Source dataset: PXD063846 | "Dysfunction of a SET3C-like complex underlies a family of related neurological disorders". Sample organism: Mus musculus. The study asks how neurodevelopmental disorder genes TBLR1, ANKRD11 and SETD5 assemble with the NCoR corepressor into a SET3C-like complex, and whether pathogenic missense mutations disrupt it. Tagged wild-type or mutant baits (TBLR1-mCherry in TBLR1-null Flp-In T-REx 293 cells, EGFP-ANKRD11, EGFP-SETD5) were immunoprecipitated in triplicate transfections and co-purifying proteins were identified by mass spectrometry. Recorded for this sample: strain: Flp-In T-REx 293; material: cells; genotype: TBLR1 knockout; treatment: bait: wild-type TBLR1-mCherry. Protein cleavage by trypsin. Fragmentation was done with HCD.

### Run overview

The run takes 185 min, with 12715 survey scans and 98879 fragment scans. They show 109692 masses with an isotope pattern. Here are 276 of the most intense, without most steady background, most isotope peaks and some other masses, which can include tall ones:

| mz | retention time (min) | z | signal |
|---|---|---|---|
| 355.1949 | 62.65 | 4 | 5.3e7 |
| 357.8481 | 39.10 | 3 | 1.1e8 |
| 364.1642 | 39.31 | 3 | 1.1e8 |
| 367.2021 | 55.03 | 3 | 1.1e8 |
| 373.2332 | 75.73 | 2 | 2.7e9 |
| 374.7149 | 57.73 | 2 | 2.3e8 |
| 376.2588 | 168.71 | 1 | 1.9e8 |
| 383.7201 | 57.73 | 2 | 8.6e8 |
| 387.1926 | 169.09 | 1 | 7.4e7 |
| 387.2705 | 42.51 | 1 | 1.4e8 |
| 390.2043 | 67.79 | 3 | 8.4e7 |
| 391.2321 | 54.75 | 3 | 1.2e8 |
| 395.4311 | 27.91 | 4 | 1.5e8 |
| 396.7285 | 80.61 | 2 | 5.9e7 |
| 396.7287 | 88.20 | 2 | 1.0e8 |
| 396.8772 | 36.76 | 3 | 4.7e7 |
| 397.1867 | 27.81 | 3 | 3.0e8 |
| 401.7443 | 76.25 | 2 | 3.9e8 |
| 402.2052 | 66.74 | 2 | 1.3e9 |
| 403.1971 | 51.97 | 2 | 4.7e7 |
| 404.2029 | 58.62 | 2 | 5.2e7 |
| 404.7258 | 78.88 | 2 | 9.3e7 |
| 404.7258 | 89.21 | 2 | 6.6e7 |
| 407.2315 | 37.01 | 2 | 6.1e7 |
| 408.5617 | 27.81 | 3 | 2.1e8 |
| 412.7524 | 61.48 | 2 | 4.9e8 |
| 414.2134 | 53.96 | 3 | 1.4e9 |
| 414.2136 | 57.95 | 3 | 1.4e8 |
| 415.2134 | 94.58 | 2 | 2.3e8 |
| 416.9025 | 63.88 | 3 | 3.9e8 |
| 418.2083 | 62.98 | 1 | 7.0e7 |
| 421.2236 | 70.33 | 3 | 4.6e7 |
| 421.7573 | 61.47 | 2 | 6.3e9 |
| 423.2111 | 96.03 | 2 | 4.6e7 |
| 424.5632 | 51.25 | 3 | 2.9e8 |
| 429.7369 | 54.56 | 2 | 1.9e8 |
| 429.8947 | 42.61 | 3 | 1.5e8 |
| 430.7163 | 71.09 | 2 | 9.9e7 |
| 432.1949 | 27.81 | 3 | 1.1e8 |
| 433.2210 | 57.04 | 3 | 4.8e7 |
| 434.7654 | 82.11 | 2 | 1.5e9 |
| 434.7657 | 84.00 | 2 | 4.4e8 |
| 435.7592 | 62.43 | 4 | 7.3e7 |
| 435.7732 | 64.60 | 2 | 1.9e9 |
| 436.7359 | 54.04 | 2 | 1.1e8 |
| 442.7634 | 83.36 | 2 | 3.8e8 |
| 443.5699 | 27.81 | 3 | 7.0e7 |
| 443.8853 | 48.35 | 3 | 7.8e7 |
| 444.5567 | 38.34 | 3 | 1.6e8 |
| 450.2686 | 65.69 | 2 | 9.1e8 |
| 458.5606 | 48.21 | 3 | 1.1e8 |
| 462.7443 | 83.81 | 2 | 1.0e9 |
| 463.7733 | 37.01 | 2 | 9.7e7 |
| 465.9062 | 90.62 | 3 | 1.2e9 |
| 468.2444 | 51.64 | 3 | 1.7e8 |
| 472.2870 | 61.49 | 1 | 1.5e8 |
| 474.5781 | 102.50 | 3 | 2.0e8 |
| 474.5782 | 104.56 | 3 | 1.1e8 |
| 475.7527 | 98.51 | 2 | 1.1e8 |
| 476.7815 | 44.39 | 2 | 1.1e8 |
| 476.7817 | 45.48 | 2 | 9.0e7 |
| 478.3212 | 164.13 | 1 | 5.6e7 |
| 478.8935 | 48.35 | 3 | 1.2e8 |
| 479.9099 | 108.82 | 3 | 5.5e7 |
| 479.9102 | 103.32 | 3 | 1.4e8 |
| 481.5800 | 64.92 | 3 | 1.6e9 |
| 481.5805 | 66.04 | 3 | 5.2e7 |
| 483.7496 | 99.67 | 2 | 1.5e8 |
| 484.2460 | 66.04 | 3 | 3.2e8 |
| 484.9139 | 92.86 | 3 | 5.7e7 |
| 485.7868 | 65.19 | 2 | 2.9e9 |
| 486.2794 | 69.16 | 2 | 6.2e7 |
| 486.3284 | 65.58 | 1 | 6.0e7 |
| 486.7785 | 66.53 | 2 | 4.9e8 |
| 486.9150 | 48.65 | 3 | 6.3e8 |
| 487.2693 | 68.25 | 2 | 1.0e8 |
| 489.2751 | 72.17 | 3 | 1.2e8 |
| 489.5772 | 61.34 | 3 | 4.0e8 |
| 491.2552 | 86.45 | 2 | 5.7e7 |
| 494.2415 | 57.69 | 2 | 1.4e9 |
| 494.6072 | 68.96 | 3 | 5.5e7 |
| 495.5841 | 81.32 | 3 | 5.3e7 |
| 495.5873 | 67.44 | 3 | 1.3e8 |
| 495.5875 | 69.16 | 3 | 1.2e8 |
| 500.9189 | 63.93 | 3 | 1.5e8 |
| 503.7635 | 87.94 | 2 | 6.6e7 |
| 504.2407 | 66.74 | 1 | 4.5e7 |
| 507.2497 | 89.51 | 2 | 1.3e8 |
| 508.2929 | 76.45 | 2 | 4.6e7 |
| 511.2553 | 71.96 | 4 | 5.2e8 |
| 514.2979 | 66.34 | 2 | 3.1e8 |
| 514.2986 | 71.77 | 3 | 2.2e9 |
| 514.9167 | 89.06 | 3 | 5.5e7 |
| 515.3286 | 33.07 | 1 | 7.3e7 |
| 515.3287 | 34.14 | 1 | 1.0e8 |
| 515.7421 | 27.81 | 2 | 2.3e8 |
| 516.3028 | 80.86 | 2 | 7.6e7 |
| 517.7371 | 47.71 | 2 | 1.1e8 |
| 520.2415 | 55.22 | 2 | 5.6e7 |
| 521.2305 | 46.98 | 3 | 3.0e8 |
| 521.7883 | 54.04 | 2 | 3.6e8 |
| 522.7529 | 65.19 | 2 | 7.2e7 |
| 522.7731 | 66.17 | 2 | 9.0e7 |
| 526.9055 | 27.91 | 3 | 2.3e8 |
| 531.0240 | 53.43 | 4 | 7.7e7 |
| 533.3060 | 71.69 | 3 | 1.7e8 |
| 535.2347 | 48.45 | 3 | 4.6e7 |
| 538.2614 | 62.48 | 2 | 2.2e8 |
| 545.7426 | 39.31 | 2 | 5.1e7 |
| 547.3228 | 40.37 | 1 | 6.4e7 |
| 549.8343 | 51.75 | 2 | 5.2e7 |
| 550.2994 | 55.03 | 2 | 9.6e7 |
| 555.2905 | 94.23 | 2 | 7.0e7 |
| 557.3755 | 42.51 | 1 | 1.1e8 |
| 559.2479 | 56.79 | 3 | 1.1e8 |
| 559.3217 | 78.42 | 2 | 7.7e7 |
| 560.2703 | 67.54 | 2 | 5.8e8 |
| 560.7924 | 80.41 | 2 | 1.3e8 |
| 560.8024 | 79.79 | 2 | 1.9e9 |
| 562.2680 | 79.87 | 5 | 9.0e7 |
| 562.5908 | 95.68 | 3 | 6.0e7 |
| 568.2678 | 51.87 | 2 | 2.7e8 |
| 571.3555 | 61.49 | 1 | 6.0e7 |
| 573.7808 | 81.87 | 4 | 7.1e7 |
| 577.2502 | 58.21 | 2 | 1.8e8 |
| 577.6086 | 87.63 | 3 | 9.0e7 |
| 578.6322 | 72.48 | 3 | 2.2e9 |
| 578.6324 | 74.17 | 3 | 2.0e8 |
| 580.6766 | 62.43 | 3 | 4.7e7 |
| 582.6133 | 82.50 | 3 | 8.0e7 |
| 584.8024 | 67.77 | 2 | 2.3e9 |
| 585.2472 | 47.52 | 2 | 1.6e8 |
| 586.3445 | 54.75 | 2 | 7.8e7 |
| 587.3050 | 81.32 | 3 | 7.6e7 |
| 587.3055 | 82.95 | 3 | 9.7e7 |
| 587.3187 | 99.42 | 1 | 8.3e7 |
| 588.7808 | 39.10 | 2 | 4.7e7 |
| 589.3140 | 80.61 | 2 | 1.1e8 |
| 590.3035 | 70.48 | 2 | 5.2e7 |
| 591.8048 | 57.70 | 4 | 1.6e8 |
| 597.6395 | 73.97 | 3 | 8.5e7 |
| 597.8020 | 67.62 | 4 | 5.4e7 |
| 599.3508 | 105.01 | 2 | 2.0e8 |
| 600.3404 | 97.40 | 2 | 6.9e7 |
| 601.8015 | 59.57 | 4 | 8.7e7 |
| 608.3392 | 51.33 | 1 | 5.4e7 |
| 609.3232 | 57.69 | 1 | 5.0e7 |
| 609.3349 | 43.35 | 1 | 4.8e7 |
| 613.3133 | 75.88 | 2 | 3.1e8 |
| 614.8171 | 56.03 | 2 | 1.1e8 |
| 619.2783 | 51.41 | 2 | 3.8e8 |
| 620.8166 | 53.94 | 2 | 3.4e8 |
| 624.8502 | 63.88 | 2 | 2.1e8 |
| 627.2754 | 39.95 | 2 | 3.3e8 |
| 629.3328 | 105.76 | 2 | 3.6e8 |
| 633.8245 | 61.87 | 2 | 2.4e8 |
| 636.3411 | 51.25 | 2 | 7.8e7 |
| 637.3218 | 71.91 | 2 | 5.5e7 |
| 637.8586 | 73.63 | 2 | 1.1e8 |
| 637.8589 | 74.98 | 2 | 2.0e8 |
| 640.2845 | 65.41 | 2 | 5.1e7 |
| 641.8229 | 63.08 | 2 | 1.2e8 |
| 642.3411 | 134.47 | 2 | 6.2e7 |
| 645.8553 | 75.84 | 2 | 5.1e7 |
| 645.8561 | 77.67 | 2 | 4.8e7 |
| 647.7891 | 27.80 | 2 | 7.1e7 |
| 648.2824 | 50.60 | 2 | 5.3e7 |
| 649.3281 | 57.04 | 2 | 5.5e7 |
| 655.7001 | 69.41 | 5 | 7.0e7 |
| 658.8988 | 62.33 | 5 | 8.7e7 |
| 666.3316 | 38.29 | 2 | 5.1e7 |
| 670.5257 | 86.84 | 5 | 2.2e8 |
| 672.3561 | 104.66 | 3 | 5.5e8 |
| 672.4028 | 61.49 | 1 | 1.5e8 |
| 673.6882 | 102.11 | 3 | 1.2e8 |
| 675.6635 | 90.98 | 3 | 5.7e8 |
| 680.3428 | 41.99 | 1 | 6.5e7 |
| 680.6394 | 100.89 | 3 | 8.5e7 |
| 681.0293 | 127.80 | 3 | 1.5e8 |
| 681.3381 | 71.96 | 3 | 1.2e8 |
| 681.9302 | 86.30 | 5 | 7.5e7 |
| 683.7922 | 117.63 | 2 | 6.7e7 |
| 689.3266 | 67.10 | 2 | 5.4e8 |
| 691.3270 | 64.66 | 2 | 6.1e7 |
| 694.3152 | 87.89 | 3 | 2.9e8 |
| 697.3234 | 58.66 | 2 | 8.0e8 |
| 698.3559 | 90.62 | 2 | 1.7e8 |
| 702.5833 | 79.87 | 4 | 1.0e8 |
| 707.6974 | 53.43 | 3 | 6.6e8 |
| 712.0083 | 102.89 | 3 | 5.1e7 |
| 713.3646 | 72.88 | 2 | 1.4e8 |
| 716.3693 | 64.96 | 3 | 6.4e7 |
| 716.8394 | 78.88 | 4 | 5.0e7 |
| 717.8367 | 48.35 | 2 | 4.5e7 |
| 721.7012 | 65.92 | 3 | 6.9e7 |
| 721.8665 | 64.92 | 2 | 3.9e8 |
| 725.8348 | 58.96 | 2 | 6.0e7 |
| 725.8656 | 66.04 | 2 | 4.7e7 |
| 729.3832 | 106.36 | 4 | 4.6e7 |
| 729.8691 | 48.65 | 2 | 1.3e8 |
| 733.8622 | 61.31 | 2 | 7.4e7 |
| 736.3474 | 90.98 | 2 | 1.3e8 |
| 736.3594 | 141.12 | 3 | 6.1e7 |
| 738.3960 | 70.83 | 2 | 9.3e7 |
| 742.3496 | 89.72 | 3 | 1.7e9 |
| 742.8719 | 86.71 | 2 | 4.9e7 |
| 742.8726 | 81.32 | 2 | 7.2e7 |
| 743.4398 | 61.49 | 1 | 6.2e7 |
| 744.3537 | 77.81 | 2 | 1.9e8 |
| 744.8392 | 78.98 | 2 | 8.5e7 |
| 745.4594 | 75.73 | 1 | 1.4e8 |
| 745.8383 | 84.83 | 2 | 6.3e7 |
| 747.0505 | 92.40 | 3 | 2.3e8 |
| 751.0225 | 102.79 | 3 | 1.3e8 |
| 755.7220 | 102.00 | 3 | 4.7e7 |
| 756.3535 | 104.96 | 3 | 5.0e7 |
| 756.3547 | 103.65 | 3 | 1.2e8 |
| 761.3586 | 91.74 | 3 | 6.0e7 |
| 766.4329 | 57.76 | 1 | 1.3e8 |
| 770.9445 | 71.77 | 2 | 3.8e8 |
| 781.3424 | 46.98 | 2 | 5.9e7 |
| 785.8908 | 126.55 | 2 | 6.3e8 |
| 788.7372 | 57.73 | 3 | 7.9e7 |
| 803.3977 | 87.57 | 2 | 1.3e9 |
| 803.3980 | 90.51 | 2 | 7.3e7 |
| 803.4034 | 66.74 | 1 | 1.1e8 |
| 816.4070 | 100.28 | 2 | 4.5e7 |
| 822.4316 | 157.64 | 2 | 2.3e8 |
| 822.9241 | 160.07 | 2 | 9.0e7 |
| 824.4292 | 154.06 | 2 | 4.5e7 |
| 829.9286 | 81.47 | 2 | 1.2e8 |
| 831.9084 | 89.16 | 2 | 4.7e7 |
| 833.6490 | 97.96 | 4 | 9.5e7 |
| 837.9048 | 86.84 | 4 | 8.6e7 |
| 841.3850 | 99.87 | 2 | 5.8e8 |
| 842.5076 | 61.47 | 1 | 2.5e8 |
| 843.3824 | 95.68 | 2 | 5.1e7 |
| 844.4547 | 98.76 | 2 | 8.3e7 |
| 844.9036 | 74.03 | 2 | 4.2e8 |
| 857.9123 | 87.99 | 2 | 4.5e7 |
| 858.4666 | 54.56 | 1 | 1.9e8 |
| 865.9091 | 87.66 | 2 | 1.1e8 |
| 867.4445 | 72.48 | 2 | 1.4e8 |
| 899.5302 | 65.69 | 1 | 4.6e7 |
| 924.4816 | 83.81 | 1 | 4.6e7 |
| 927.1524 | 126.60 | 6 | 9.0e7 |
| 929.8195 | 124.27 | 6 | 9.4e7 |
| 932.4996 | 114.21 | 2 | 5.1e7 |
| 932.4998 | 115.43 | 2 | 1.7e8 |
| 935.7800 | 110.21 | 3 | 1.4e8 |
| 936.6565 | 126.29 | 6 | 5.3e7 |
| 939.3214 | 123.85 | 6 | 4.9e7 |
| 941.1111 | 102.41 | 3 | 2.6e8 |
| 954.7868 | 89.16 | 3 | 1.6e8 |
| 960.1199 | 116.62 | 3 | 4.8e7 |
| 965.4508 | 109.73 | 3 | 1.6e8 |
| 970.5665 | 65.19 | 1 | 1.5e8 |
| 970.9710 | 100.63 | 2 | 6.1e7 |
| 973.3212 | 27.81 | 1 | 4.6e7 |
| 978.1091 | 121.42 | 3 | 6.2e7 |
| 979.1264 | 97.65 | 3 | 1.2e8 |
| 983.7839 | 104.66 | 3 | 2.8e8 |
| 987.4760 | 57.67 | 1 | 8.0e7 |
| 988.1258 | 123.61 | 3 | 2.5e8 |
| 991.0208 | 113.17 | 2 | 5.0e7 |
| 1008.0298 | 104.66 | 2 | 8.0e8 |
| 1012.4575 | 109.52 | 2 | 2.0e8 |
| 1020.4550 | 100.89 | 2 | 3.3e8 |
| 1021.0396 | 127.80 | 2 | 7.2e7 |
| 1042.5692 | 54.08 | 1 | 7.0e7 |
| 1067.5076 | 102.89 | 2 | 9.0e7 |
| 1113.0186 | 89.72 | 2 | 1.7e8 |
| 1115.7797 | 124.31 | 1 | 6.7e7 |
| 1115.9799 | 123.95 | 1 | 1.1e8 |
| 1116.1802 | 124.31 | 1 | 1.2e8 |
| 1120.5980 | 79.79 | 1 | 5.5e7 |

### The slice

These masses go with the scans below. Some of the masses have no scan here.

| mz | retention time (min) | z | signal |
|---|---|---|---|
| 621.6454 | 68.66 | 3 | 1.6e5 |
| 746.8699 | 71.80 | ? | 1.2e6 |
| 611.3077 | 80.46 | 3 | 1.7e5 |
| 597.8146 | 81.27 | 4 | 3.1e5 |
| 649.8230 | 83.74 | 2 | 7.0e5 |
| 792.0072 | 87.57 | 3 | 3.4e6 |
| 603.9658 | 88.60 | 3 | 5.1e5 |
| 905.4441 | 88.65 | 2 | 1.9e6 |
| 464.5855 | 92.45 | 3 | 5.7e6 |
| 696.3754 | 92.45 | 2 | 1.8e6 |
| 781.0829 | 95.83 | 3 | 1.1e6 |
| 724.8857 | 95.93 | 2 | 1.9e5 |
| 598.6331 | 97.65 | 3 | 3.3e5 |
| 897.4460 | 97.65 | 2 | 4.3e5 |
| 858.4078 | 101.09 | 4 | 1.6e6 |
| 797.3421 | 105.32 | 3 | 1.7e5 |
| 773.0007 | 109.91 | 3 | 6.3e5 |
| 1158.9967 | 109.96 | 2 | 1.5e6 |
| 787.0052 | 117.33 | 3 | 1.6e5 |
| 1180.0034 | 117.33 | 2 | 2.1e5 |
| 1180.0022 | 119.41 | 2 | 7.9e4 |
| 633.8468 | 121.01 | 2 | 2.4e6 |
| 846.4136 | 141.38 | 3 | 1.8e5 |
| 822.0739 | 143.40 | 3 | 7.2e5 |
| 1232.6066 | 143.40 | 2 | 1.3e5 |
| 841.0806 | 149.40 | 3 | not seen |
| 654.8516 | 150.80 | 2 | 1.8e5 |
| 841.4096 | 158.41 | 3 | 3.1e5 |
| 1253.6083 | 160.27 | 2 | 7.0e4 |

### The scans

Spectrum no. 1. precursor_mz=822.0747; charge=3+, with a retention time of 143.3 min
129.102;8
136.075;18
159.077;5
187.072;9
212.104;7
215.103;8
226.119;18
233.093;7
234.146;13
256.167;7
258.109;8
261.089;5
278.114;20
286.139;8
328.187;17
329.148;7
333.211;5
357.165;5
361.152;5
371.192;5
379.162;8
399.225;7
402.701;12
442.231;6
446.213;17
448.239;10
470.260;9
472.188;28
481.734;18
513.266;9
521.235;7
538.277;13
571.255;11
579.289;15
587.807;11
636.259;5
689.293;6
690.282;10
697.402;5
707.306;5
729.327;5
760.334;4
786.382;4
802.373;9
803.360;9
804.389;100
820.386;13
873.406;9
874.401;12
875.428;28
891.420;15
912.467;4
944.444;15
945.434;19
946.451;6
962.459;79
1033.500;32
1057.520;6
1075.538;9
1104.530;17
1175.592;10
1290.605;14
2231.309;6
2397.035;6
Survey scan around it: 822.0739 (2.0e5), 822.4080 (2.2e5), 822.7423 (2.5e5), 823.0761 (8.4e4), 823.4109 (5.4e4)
Top candidate: YNTAADALAALVDAAASAPQMDVSK, 0.99
Fragment ions: y1-H2O (129.102) | immonium Y (136.075) | AS internal (159.077) | AD internal (187.072) | VD internal (215.103) | PQ internal (226.119) | y2 (234.146) | ALA internal (256.167) | AAD internal (258.109) | b2-NH3 (261.089) | b2 (278.114) | VDA internal (286.139) | LVD internal (328.187) | AADA internal (329.148) | y3 (333.211) | b3-H2O (361.152) | ADAL internal (371.192) | b3 (379.162) | ALVD internal (399.225) | y7^2+ (402.701) | y4 (448.239) | PQMD internal (472.188) | y9^2+ (481.734) | b5 (521.235) | PQMDV internal (571.255) | y5 (579.289) | b6 (636.259) | b7-H2O (689.293) | b7-NH3 (690.282) | b7 (707.306) | y7-H2O (786.382) | b8-H2O (802.373) | b8-NH3 (803.360) | y7 (804.389) | b8 (820.386) | b9-H2O (873.406) | b9-NH3 (874.401) | y8 (875.428) | b9 (891.420) | b10-H2O (944.444) | b10-NH3 (945.434) | b10 (962.459) | y10 (1033.500) | b11-H2O (1057.520) | b11 (1075.538) | y11 (1104.530) | y12 (1175.592) | y13 (1290.605)

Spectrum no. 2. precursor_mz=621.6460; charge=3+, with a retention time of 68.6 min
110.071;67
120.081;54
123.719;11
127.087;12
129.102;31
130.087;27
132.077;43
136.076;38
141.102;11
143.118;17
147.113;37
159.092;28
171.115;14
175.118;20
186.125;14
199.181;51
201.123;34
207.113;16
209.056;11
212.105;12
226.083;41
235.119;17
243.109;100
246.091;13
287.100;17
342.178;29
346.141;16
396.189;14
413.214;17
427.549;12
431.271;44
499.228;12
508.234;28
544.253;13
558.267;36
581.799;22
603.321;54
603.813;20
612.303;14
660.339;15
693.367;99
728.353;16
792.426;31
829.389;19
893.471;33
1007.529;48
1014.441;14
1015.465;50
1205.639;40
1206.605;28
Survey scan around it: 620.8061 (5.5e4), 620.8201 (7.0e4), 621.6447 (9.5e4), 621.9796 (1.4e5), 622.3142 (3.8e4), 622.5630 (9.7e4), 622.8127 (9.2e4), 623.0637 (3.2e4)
Top candidate: NQVAMNPTNTVFDAK[Carbamidomethyl]R, 0.70
Fragment ions: immonium F (120.081) | y1 (175.118) | TV internal (201.123) | b2-NH3 (226.083) | b2 (243.109) | MN internal (246.091) | b3 (342.178) | b4-NH3 (396.189) | b4 (413.214) | y3 (431.271) | b5 (544.253) | y10^2+ (603.321) | y11^2+ (660.339) | y5 (693.367) | y6 (792.426) | y7 (893.471) | y8 (1007.529) | y10 (1205.639)

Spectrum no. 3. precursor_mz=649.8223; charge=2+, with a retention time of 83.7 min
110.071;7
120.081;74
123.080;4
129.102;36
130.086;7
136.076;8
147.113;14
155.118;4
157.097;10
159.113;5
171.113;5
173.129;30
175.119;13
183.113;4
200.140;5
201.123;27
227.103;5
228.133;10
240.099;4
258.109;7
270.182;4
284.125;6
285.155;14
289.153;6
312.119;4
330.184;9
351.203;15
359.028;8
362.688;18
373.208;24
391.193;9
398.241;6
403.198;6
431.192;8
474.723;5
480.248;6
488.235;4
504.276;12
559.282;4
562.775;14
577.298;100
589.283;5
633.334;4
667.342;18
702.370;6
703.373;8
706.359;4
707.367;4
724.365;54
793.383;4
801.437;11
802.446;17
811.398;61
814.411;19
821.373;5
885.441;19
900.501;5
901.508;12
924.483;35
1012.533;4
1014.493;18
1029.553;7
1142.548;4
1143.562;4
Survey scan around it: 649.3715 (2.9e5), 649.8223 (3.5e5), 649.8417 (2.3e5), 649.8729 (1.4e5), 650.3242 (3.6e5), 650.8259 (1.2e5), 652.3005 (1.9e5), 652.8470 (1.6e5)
Top candidate: GVQEAFYLTDR, 0.99
Fragment ions: immonium F (120.081) | a2 (129.102) | immonium Y (136.076) | b2 (157.097) | y1 (175.119) | b3 (285.155) | y3 (391.193) | y4 (504.276) | y9-H2O^2+ (562.775) | y5 (667.342) | y6 (814.411) | y7 (885.441) | y8 (1014.493) | y9 (1142.548)

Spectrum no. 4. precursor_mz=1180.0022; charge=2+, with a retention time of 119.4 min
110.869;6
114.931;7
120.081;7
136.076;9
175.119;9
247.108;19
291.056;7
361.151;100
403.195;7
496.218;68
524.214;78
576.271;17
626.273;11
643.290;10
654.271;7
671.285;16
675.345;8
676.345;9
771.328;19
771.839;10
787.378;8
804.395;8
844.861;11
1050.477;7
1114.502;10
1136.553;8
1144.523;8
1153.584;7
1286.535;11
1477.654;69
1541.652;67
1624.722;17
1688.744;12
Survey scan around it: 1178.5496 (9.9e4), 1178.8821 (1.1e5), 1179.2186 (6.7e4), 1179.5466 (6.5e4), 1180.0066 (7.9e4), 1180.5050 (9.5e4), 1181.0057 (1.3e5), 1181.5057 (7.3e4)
Top candidate: [Delta:H(2)C(2)]-YGNYFFPGTGDM[Oxidation]YEVGAESGR, 0.90
Fragment ions: immonium F (120.081) | immonium Y (136.076) | y1 (175.119) | b2 (247.108) | b3 (361.151) | FPGT internal (403.195) | a4 (496.218) | b4 (524.214) | y6 (576.271) | a5 (643.290) | b5 (671.285) | y7 (675.345) | y15^2+ (771.328) | y8 (804.395) | y16^2+ (844.861) | y10 (1114.502) | y12 (1286.535) | y15-CH4SO (1477.654) | y15 (1541.652) | y16-CH4SO (1624.722) | y16 (1688.744)

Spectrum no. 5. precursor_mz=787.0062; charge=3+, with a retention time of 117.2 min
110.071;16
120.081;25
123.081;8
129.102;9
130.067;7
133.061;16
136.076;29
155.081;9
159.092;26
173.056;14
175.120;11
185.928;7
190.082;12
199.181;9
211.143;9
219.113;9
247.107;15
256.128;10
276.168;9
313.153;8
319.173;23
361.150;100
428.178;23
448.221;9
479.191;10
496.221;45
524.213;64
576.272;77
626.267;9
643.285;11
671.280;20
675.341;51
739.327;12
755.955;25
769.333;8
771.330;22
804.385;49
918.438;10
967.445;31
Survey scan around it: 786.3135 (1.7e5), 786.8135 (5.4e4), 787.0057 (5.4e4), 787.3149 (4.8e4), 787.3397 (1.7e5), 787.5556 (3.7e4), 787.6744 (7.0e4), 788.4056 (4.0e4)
The same neutral mass as scan 4, in a different charge state, but 2 min earlier. The peaks in common include scan 4's b3, b4, b5, y1, y6, y7, y8 and y15^2+.
Top candidate: [Delta:H(2)C(2)]-YGNYFFPGTGDM[Oxidation]YEVGAESGR, 0.85 / [Delta:H(2)C(2)]-YGNYFFP[Oxidation]GTGDMYEVGAESGR, 0.05
Fragment ions under the best match: immonium F (120.081) | immonium Y (136.076) | PG internal (155.081) | GD internal (173.056) | y1 (175.120) | a2 (219.113) | b2 (247.107) | PGT internal (256.128) | PGTG internal (313.153) | y3 (319.173) | b3 (361.150) | PGTGD internal (428.178) | a4 (496.221) | b4 (524.213) | y6 (576.272) | a5 (643.285) | b5 (671.280) | y7 (675.341) | y15-CH4SO^2+ (739.327) | y15^2+ (771.330) | y8 (804.385) | y9 (967.445)

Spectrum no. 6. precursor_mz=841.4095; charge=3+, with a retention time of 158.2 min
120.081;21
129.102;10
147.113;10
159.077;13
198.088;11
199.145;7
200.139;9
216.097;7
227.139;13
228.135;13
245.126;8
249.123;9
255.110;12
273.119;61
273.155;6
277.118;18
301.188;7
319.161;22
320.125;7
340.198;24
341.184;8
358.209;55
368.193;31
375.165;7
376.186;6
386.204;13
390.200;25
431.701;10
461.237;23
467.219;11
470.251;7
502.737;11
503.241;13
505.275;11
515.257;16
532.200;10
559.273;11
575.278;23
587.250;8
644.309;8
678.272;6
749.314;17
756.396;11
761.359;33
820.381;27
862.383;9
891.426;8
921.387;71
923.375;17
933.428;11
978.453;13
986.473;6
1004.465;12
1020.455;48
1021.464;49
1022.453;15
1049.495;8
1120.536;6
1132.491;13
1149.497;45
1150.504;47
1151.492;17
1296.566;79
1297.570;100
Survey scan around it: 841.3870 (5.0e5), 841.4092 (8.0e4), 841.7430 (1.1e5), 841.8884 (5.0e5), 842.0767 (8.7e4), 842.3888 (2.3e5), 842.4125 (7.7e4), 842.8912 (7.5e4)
Top candidate: [Acetyl]-YNTAADALAALVDAAASAPQM[Oxidation]DVSK, 0.25
Fragment ions: y1-H2O (129.102) | y1 (147.113) | b2 (320.125) | b6 (678.272) | b7 (749.314) | y7 (820.381) | b8 (862.383) | y8 (891.426) | b9 (933.428) | y9 (978.453) | b10-H2O (986.473) | b10 (1004.465) | y10 (1049.495) | y11 (1120.536)

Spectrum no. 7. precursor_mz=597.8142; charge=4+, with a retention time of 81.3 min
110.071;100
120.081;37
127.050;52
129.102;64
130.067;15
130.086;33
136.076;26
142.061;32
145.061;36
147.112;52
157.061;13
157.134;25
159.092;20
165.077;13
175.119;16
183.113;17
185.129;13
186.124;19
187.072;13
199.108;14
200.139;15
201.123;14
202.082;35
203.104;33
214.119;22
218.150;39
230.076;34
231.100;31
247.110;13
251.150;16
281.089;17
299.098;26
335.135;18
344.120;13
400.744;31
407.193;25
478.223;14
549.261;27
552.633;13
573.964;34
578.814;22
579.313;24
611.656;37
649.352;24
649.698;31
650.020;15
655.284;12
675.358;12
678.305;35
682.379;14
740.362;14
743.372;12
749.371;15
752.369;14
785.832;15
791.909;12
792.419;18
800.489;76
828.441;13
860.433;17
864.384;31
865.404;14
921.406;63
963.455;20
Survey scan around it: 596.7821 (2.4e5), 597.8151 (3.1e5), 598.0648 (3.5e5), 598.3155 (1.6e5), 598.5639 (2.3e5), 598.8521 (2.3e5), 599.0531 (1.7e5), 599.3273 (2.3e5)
Top candidate: [Carbamidomethyl]-DGNVLLHEM[Oxidation]QIQHPTASLIAK, 0.30 / D[Carbamidomethyl]GNVLLHEM[Oxidation]QIQHPTASLIAK, 0.05
Fragment ions under the best match: immonium H (110.071) | y1-H2O (129.102) | y1-NH3 (130.086) | a1 (145.061) | y1 (147.112) | y2-H2O (200.139) | y2-NH3 (201.123) | a2 (202.082) | y2 (218.150) | b2 (230.076) | b3 (344.120) | y8^2+ (400.744) | y15^3+ (573.964) | y16^3+ (611.656) | y17^3+ (649.352) | y18^3+ (682.379) | y14^2+ (791.909) | y8 (800.489) | y15-CH4SO^2+ (828.441) | y15^2+ (860.433)

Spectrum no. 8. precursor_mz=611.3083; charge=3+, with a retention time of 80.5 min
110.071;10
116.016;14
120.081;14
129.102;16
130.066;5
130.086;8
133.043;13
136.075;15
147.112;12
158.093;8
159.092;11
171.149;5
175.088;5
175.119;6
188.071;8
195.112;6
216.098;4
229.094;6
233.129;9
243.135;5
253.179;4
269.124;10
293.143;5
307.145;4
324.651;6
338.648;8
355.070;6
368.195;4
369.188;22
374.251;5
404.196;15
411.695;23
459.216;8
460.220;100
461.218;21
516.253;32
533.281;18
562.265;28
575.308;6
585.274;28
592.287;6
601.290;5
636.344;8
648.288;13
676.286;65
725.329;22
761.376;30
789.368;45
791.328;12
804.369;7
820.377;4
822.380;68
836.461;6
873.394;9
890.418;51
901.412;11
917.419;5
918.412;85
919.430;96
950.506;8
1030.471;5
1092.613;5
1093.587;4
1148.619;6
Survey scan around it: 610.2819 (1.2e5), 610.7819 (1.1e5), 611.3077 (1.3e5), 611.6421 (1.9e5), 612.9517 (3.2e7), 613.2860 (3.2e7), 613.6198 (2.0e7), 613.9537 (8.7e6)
Top candidate: [Delta:H(2)C(2)]-NQVAMNPTNTVFDAKR, 0.35
Fragment ions: immonium F (120.081) | y1-NH3 (158.093) | y1 (175.119) | b2 (269.124) | b3 (368.195) | y3 (374.251) | y5 (636.344) | y7 (836.461) | y8 (950.506)

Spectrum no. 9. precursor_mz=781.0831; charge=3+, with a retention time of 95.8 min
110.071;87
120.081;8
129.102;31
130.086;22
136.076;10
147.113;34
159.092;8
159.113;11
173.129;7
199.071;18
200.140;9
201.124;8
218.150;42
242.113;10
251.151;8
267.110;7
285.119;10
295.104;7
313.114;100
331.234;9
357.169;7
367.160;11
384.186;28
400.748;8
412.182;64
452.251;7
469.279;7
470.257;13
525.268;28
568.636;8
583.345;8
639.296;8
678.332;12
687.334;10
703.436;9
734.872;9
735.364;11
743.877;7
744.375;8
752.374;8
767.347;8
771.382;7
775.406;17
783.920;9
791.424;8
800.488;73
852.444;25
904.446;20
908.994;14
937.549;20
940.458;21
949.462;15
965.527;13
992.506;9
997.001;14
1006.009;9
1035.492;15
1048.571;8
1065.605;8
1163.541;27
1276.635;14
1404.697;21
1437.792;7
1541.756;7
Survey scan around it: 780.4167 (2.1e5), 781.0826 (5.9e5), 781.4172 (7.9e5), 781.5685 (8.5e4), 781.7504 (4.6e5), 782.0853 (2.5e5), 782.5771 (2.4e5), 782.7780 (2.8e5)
Top candidate: [Delta:H(2)C(2)]-DGNVLLHEMQIQHPTASLIAK, 0.75 / [Delta:H(2)C(2)]-DGNVLLHEMQIQHPTASIIAK, 0.05
Fragment ions under the best match: immonium H (110.071) | y1-H2O (129.102) | y1-NH3 (130.086) | y1 (147.113) | b2 (199.071) | y2-H2O (200.140) | y2-NH3 (201.124) | y2 (218.150) | LH internal (251.151) | HE internal (267.110) | a3 (285.119) | b3-H2O (295.104) | b3 (313.114) | y3 (331.234) | a4 (384.186) | y8^2+ (400.748) | b4 (412.182) | y9^2+ (469.279) | b5 (525.268) | PTASLI internal (583.345) | y7 (703.436) | b13^2+ (771.382) | b7 (775.406) | y14^2+ (783.920) | y8 (800.488) | y15^2+ (852.444) | b8 (904.446) | y16^2+ (908.994) | y9 (937.549) | b17-H2O^2+ (940.458) | b17^2+ (949.462) | y17^2+ (965.527) | b18-H2O^2+ (997.001) | b18^2+ (1006.009) | b9 (1035.492) | y10-NH3 (1048.571) | y10 (1065.605) | b10 (1163.541) | b11 (1276.635) | b12 (1404.697) | y13 (1437.792) | b13 (1541.756)

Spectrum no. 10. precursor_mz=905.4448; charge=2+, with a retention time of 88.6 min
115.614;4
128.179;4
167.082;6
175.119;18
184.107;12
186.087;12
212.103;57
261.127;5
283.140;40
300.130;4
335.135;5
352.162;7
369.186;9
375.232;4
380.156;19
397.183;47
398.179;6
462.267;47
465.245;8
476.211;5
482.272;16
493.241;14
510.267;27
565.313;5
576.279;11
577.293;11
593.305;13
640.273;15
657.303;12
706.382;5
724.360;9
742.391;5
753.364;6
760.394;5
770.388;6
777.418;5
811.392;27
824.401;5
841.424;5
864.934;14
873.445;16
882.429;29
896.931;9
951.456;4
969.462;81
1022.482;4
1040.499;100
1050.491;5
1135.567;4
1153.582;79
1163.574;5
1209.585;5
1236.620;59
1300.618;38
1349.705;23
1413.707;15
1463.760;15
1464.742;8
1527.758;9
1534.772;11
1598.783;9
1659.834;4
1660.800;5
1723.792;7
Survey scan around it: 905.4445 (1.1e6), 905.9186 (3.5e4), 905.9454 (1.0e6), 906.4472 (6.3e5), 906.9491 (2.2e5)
Top candidate: PNANLM[Oxidation]LASASFDSTVR, 0.98
Fragment ions: y1 (175.119) | a2 (184.107) | NA internal (186.087) | b2 (212.103) | LM[Oxidation] internal (261.127) | b3 (283.140) | NAN internal (300.130) | a4 (369.186) | y3 (375.232) | b4-NH3 (380.156) | b4 (397.183) | y4 (462.267) | a5 (482.272) | b5-NH3 (493.241) | b5 (510.267) | y5 (577.293) | b6-CH4SO (593.305) | b6-NH3 (640.273) | b6 (657.303) | y6 (724.360) | a7 (742.391) | b7-NH3 (753.364) | b7 (770.388) | y7 (811.392) | b8-NH3 (824.401) | b8 (841.424) | parent-CH4SO^2+ (873.445) | y8 (882.429) | parent-NH3^2+ (896.931) | y9-H2O (951.456) | y9 (969.462) | y10-H2O (1022.482) | y10 (1040.499) | y11-H2O (1135.567) | y11 (1153.582) | y12-CH4SO (1236.620) | y12 (1300.618) | y13-CH4SO (1349.705) | y13 (1413.707) | y14 (1527.758) | y15 (1598.783)

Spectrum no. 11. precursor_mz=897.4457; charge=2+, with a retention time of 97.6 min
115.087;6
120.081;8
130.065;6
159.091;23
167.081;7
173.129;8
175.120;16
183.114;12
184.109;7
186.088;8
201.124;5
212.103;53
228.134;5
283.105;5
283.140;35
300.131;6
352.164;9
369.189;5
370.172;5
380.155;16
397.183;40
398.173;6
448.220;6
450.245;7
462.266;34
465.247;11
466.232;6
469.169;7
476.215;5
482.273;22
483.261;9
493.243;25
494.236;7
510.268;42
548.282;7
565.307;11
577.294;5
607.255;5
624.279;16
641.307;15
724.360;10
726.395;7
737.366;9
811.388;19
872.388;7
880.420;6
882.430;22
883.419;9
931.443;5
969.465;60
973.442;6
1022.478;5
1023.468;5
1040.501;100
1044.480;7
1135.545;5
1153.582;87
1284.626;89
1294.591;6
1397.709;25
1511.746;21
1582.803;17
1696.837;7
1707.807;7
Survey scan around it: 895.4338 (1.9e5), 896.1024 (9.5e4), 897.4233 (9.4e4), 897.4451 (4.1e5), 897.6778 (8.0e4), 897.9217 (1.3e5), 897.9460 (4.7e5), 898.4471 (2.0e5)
Compared with scan 10, the neutral mass is about 16.00 Da lighter. Shared peaks include scan 10's y4, y5, y6, y7, y8, y9, y10 and y11. Moved by the same mass: scan 10's b6 to 641.307, y12 to 1284.626, y13 to 1397.709, y14 to 1511.746, y15 to 1582.803.
Top candidate: PNANLMLASASFDSTVR, 0.99
Fragment ions: immonium F (120.081) | TV-CO internal (173.129) | y1 (175.120) | TV-H2O internal (183.114) | a2 (184.109) | NA internal (186.088) | TV internal (201.124) | b2 (212.103) | NL internal (228.134) | b3 (283.140) | NAN internal (300.131) | a4 (369.189) | b4-NH3 (380.155) | b4 (397.183) | y4 (462.266) | a5 (482.273) | b5-NH3 (493.243) | b5 (510.268) | y5 (577.294) | b6-NH3 (624.279) | b6 (641.307) | y6 (724.360) | b7-NH3 (737.366) | y7 (811.388) | y8 (882.430) | y9 (969.465) | y10-NH3 (1023.468) | y10 (1040.501) | y11 (1153.582) | y12 (1284.626) | y13 (1397.709) | y14 (1511.746) | y15 (1582.803) | y16 (1696.837)

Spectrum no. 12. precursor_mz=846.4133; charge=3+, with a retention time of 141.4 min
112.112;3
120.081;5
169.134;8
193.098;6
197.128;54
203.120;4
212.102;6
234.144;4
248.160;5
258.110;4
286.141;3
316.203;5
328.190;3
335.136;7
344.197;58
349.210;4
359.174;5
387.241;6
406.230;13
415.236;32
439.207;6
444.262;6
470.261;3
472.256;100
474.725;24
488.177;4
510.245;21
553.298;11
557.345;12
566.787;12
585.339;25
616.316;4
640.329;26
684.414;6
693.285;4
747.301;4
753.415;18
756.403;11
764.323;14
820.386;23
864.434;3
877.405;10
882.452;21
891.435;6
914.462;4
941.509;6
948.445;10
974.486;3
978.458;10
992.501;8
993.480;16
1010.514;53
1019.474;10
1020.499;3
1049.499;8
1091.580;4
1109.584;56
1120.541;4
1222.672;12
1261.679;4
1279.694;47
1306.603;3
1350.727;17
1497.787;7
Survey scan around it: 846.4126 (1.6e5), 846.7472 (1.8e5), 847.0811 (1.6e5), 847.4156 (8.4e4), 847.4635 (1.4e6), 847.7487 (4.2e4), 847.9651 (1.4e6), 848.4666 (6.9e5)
Top candidate: [Carbamidomethyl]-YNTAADALAALVDAAASAPQM[Oxidation]DVSK, 0.25
Fragment ions: a1 (193.098) | y2 (234.144) | b2 (335.136) | b6 (693.285) | b7-NH3 (747.301) | b7 (764.323) | y7 (820.386) | b8 (877.405) | y8 (891.435) | y19-NH3^2+ (914.462) | b9 (948.445) | y9 (978.458) | b10 (1019.474) | y10 (1049.499) | y11 (1120.541) | y13 (1306.603)

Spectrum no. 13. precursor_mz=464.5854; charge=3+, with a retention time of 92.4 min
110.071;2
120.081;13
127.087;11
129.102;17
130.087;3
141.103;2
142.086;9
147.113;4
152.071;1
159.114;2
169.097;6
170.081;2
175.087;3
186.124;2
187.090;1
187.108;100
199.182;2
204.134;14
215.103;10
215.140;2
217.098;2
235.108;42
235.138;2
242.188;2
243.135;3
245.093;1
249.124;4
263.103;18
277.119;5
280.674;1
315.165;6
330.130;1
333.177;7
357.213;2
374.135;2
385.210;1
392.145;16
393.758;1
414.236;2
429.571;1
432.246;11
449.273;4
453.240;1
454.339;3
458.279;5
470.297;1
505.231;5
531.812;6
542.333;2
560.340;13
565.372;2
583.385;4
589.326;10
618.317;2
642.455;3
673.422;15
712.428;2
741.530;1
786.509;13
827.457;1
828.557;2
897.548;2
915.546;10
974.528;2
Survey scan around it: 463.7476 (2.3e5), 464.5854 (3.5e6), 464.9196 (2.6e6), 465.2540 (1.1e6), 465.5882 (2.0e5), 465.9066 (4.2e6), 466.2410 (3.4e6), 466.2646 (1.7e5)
Top candidate: DVDFELIKVEGK, 0.99
Fragment ions: immonium F (120.081) | y1-H2O (129.102) | y1-NH3 (130.087) | y1 (147.113) | y2-H2O (186.124) | a2 (187.108) | y2 (204.134) | b2 (215.103) | EL-CO internal (215.140) | DF-CO internal (235.108) | IK internal (242.188) | EL internal (243.135) | FE-CO internal (249.124) | DF internal (263.103) | FE internal (277.119) | y5^2+ (280.674) | y3-H2O (315.165) | b3 (330.130) | y3 (333.177) | KVE internal (357.213) | DFE-H2O internal (374.135) | DFE internal (392.145) | y7^2+ (393.758) | y4-H2O (414.236) | y4 (432.246) | y8-H2O^2+ (449.273) | LIKV internal (454.339) | y8^2+ (458.279) | IKVE internal (470.297) | DFEL internal (505.231) | y9^2+ (531.812) | y5-H2O (542.333) | y5 (560.340) | y10^2+ (589.326) | y6 (673.422) | y7 (786.509) | y8-H2O (897.548) | y8 (915.546)

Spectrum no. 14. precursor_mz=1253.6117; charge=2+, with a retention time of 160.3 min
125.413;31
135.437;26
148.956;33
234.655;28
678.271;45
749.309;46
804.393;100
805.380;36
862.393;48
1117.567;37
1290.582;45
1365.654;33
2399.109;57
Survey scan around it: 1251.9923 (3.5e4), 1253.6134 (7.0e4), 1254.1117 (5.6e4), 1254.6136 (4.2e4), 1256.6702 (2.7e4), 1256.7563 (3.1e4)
Top candidate: [Acetyl]-YNTAADALAALVDAAASAPQMDVSK, 0.30
Fragment ions: b6 (678.271) | b7 (749.309) | y7 (804.393) | b8 (862.393) | b11 (1117.567) | y13 (1290.582)

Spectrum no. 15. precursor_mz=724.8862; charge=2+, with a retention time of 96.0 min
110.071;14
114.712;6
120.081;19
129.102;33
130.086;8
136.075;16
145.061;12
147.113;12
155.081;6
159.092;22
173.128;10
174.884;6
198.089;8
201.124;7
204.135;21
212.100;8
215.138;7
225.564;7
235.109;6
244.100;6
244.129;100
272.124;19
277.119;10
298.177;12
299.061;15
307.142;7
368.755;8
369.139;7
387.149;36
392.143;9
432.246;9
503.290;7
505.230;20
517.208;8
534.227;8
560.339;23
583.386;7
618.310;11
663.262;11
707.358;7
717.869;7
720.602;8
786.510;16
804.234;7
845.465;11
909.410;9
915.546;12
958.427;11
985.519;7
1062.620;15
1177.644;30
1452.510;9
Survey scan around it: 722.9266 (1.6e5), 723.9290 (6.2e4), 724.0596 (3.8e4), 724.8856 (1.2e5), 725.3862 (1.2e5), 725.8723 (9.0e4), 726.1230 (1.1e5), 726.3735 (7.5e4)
Relative to scan 13, this peptide measures about 57.02 Da heavier. Recurring here: scan 13's y1, y2, y4, y5, y7 and y8. Shifted by that mass: scan 13's b2 to 272.124, b3 to 387.149.
Top candidate: [Carbamidomethyl]-DVDFELIKVEGK, 0.60 / D[Carbamidomethyl]VDFELIKVEGK, 0.10
Fragment ions under the best match: immonium F (120.081) | y1-H2O (129.102) | y1-NH3 (130.086) | a1 (145.061) | y1 (147.113) | y2 (204.135) | a2 (244.129) | b2 (272.124) | FE internal (277.119) | b3-H2O (369.139) | b3 (387.149) | DFE internal (392.143) | y4 (432.246) | FELI internal (503.290) | DFEL internal (505.230) | b4 (534.227) | y5 (560.339) | b5 (663.262) | y7 (786.510) | y8 (915.546) | y9 (1062.620) | y10 (1177.644)

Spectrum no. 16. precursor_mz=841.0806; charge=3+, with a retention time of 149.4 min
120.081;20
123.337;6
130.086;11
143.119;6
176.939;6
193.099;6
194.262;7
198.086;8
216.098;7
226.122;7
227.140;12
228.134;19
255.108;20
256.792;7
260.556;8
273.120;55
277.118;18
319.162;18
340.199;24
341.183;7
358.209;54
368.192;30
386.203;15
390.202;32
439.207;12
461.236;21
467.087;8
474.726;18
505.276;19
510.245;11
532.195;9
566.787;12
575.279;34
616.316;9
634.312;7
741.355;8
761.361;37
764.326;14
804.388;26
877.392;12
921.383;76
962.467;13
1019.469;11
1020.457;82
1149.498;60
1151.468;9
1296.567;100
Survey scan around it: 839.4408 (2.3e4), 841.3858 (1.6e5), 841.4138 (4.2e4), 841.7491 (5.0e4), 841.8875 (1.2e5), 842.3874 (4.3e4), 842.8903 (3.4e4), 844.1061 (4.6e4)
Top candidate: no confident match

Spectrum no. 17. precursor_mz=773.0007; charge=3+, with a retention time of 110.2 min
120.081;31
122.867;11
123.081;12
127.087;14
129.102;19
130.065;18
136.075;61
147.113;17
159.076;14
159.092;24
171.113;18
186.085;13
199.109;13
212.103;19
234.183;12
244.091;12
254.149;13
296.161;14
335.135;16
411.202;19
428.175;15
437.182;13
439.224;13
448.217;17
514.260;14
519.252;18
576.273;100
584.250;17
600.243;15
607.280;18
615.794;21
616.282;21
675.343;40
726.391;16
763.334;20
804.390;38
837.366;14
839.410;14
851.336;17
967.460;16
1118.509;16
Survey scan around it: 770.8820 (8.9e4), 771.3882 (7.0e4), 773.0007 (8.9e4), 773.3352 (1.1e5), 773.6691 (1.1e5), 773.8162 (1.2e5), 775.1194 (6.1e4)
Compared with scan 4, this peptide measures about 42.01 Da lighter. Shared peaks include that scan's y6, y7 and y8.
Top candidate: YGNYFFPGTGDMYEVGAESGR, 0.90
Fragment ions: immonium F (120.081) | immonium Y (136.075) | GT internal (159.076) | b3 (335.135) | PGTGD internal (428.175) | y4 (448.217) | y5 (519.252) | y6 (576.273) | y7 (675.343) | y15^2+ (763.334) | y8 (804.390) | y9 (967.460)

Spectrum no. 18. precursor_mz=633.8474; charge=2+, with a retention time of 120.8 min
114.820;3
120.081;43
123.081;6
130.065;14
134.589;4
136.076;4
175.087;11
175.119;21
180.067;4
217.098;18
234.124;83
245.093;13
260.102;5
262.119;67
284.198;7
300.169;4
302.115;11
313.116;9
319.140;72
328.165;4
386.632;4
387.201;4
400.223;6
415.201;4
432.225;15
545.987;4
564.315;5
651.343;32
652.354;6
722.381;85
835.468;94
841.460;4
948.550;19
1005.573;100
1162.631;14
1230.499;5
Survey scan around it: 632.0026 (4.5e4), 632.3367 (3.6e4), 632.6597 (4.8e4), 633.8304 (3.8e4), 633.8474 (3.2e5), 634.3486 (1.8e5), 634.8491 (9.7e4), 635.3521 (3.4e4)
Top candidate: NFGLIASFLER, 0.99
Fragment ions: immonium F (120.081) | y1 (175.119) | a2 (234.124) | b2-NH3 (245.093) | b2 (262.119) | GLI internal (284.198) | b3-NH3 (302.115) | b3 (319.140) | y3-NH3 (400.223) | b4-NH3 (415.201) | b4 (432.225) | y4 (564.315) | y5 (651.343) | y6 (722.381) | y7 (835.468) | y8 (948.550) | y9 (1005.573)

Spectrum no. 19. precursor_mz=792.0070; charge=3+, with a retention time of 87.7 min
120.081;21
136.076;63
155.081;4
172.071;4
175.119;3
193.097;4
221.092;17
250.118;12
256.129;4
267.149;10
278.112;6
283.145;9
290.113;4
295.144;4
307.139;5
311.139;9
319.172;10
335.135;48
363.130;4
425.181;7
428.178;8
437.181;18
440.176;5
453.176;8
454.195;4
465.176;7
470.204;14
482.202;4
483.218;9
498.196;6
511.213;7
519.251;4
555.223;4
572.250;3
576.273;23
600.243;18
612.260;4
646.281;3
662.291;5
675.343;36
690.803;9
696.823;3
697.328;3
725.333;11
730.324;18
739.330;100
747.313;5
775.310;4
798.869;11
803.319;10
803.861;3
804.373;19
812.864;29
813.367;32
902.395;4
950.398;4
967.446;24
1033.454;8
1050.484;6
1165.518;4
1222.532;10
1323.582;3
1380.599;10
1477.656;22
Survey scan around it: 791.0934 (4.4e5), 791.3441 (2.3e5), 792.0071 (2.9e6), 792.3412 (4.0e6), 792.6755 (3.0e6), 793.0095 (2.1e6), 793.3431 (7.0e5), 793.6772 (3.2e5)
Top candidate: YGNYFFPGTGDM[Carbamidomethyl]YEVGAESGR, 0.35 / YGNYFFPGTGD[Carbamidomethyl]MYEVGAESGR, 0.15
Fragment ions under the best match: immonium F (120.081) | immonium Y (136.076) | y1 (175.119) | a2 (193.097) | b2 (221.092) | PGT internal (256.129) | a3 (307.139) | y3 (319.172) | b3 (335.135) | NYF internal (425.181) | PGTGD internal (428.178) | a4 (470.204) | GNYF internal (482.202) | b4 (498.196) | y5 (519.251) | NYFF internal (572.250) | y6 (576.273) | y7 (675.343) | b6-NH3 (775.310) | y9 (967.446)

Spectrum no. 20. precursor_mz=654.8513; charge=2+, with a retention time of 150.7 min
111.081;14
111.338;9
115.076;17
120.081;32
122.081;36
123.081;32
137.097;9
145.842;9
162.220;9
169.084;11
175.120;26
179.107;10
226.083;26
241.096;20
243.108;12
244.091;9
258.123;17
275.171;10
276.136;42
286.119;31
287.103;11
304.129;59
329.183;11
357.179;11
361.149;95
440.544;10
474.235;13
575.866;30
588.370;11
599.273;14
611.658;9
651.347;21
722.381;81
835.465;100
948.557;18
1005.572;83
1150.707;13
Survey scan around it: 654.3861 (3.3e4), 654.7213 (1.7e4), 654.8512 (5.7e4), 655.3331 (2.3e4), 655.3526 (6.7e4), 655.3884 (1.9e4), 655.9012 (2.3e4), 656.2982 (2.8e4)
Against scan 18, this peptide measures about 42.01 Da heavier. The peaks in common include scan 18's y1, y5, y6, y7, y8 and y9. Shifted by that mass: scan 18's b2 to 304.129, b3 to 361.149, b4 to 474.235.
Top candidate: [Acetyl]-NFGLIASFLER, 0.70
Fragment ions: immonium F (120.081) | y1 (175.120) | a2 (276.136) | b2-H2O (286.119) | b2-NH3 (287.103) | b2 (304.129) | b3 (361.149) | b4 (474.235) | y5 (651.347) | y6 (722.381) | y7 (835.465) | y8 (948.557) | y9 (1005.572)

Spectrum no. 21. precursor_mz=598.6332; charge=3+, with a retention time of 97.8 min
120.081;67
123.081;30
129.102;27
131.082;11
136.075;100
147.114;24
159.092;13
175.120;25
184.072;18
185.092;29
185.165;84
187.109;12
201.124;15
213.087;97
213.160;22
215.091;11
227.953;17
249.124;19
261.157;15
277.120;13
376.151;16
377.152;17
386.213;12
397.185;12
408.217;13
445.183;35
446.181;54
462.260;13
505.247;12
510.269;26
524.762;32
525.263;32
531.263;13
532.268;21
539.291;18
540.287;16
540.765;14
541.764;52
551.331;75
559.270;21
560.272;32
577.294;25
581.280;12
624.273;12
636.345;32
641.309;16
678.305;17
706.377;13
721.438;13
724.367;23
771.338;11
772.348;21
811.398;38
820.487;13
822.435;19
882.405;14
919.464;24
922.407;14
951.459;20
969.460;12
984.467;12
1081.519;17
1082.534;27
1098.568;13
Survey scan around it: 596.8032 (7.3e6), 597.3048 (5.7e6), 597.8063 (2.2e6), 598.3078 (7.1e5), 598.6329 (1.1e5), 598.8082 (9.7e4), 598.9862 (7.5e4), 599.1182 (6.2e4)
Same neutral mass as scan 11, in a different charge state and at about the same time. The peaks in common include that scan's b4, b5, b6, y1, y5, y6, y7 and y9.
Top candidate: PNANLMLASASFDSTVR, 0.99
Fragment ions: immonium F (120.081) | y1 (175.120) | b4 (397.185) | b5 (510.269) | y5-NH3 (560.272) | y5 (577.294) | b6 (641.309) | y6 (724.367) | y7 (811.398) | y9-H2O (951.459) | y9 (969.460)

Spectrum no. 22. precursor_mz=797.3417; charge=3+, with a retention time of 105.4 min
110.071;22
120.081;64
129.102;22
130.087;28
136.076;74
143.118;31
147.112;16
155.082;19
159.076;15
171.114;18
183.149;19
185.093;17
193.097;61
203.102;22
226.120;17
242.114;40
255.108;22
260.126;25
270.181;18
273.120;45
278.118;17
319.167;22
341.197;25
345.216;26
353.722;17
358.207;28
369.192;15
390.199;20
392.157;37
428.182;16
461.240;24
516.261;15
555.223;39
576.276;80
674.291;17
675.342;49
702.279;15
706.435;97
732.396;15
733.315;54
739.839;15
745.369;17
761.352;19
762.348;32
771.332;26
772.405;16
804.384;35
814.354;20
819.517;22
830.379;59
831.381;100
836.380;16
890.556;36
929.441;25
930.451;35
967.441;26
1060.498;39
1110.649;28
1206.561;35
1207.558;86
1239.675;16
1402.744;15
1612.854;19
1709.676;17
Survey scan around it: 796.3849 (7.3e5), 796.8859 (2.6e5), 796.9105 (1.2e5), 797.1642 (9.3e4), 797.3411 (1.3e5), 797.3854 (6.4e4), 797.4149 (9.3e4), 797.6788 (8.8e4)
Compared with scan 5, the neutral mass is about 31.01 Da heavier. The peaks in common include scan 5's y3, y6, y7, y8, y9 and y15^2+. Moved by the same mass: that scan's b2 to 278.118, b3 to 392.157, b4 to 555.223, b5 to 702.279.
Top candidate: [Carbamidomethyl]-YGNYFFPGTGDM[Oxidation]YEVGAESGR, 0.70
Fragment ions: immonium F (120.081) | immonium Y (136.076) | a1 (193.097) | y5^2+ (260.126) | b2 (278.118) | y3 (319.167) | b3 (392.157) | b4 (555.223) | y6 (576.276) | a5 (674.291) | y7 (675.342) | b5 (702.279) | y15^2+ (771.332) | y8 (804.384) | y9 (967.441)

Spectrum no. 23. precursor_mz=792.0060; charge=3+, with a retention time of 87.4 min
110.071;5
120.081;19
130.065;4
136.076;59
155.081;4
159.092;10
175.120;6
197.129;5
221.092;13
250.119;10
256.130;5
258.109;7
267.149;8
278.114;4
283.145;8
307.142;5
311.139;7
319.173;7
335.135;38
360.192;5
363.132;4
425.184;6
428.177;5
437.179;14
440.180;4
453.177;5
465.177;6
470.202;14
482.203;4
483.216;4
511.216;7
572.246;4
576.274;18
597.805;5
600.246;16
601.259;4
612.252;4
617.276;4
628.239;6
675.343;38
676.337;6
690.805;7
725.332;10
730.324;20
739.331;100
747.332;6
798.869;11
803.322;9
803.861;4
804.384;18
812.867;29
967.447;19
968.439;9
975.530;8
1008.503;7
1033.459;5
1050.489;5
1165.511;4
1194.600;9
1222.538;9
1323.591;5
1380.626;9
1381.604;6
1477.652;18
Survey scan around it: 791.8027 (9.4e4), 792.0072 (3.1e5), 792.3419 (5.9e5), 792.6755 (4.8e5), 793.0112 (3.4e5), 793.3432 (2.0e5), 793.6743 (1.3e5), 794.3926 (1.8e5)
Top candidate: not identified

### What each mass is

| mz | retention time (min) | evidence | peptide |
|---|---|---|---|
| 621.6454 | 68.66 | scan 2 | NQVAMNPTNTVFDAK[Carbamidomethyl]R (uncertain) |
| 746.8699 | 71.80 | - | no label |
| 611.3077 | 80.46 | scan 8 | [Delta:H(2)C(2)]-NQVAMNPTNTVFDAKR (only a guess) |
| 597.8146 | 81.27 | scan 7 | [Carbamidomethyl]-DGNVLLHEM[Oxidation]QIQHPTASLIAK (only a guess) |
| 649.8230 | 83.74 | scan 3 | GVQEAFYLTDR |
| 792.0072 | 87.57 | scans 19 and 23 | YGNYFFPGTGDM[Carbamidomethyl]YEVGAESGR (only a guess) |
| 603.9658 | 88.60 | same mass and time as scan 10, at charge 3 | PNANLM[Oxidation]LASASFDSTVR |
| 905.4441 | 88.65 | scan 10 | PNANLM[Oxidation]LASASFDSTVR |
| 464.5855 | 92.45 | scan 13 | DVDFELIKVEGK |
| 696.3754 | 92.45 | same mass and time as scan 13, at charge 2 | DVDFELIKVEGK |
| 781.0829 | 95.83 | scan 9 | [Delta:H(2)C(2)]-DGNVLLHEMQIQHPTASLIAK (I or L uncertain) |
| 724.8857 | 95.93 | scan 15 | [Carbamidomethyl]-DVDFELIKVEGK (uncertain) |
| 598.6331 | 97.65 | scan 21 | PNANLMLASASFDSTVR |
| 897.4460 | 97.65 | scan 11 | PNANLMLASASFDSTVR |
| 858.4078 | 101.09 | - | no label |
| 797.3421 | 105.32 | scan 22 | [Carbamidomethyl]-YGNYFFPGTGDM[Oxidation]YEVGAESGR (uncertain) |
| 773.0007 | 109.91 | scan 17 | YGNYFFPGTGDMYEVGAESGR |
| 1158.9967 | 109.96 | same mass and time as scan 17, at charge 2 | YGNYFFPGTGDMYEVGAESGR |
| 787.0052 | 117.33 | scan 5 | [Delta:H(2)C(2)]-YGNYFFPGTGDM[Oxidation]YEVGAESGR (site uncertain) |
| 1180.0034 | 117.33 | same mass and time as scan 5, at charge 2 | [Delta:H(2)C(2)]-YGNYFFPGTGDM[Oxidation]YEVGAESGR (site uncertain) |
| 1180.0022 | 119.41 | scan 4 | [Delta:H(2)C(2)]-YGNYFFPGTGDM[Oxidation]YEVGAESGR |
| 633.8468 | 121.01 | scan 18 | NFGLIASFLER |
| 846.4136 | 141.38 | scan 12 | [Carbamidomethyl]-YNTAADALAALVDAAASAPQM[Oxidation]DVSK (only a guess) |
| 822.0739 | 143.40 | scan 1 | YNTAADALAALVDAAASAPQMDVSK |
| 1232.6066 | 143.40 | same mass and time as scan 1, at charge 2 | YNTAADALAALVDAAASAPQMDVSK |
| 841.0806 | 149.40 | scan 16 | no label |
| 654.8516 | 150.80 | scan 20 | [Acetyl]-NFGLIASFLER (uncertain) |
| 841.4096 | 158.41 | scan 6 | [Acetyl]-YNTAADALAALVDAAASAPQM[Oxidation]DVSK (only a guess) |
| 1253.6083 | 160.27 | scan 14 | [Acetyl]-YNTAADALAALVDAAASAPQMDVSK (only a guess) |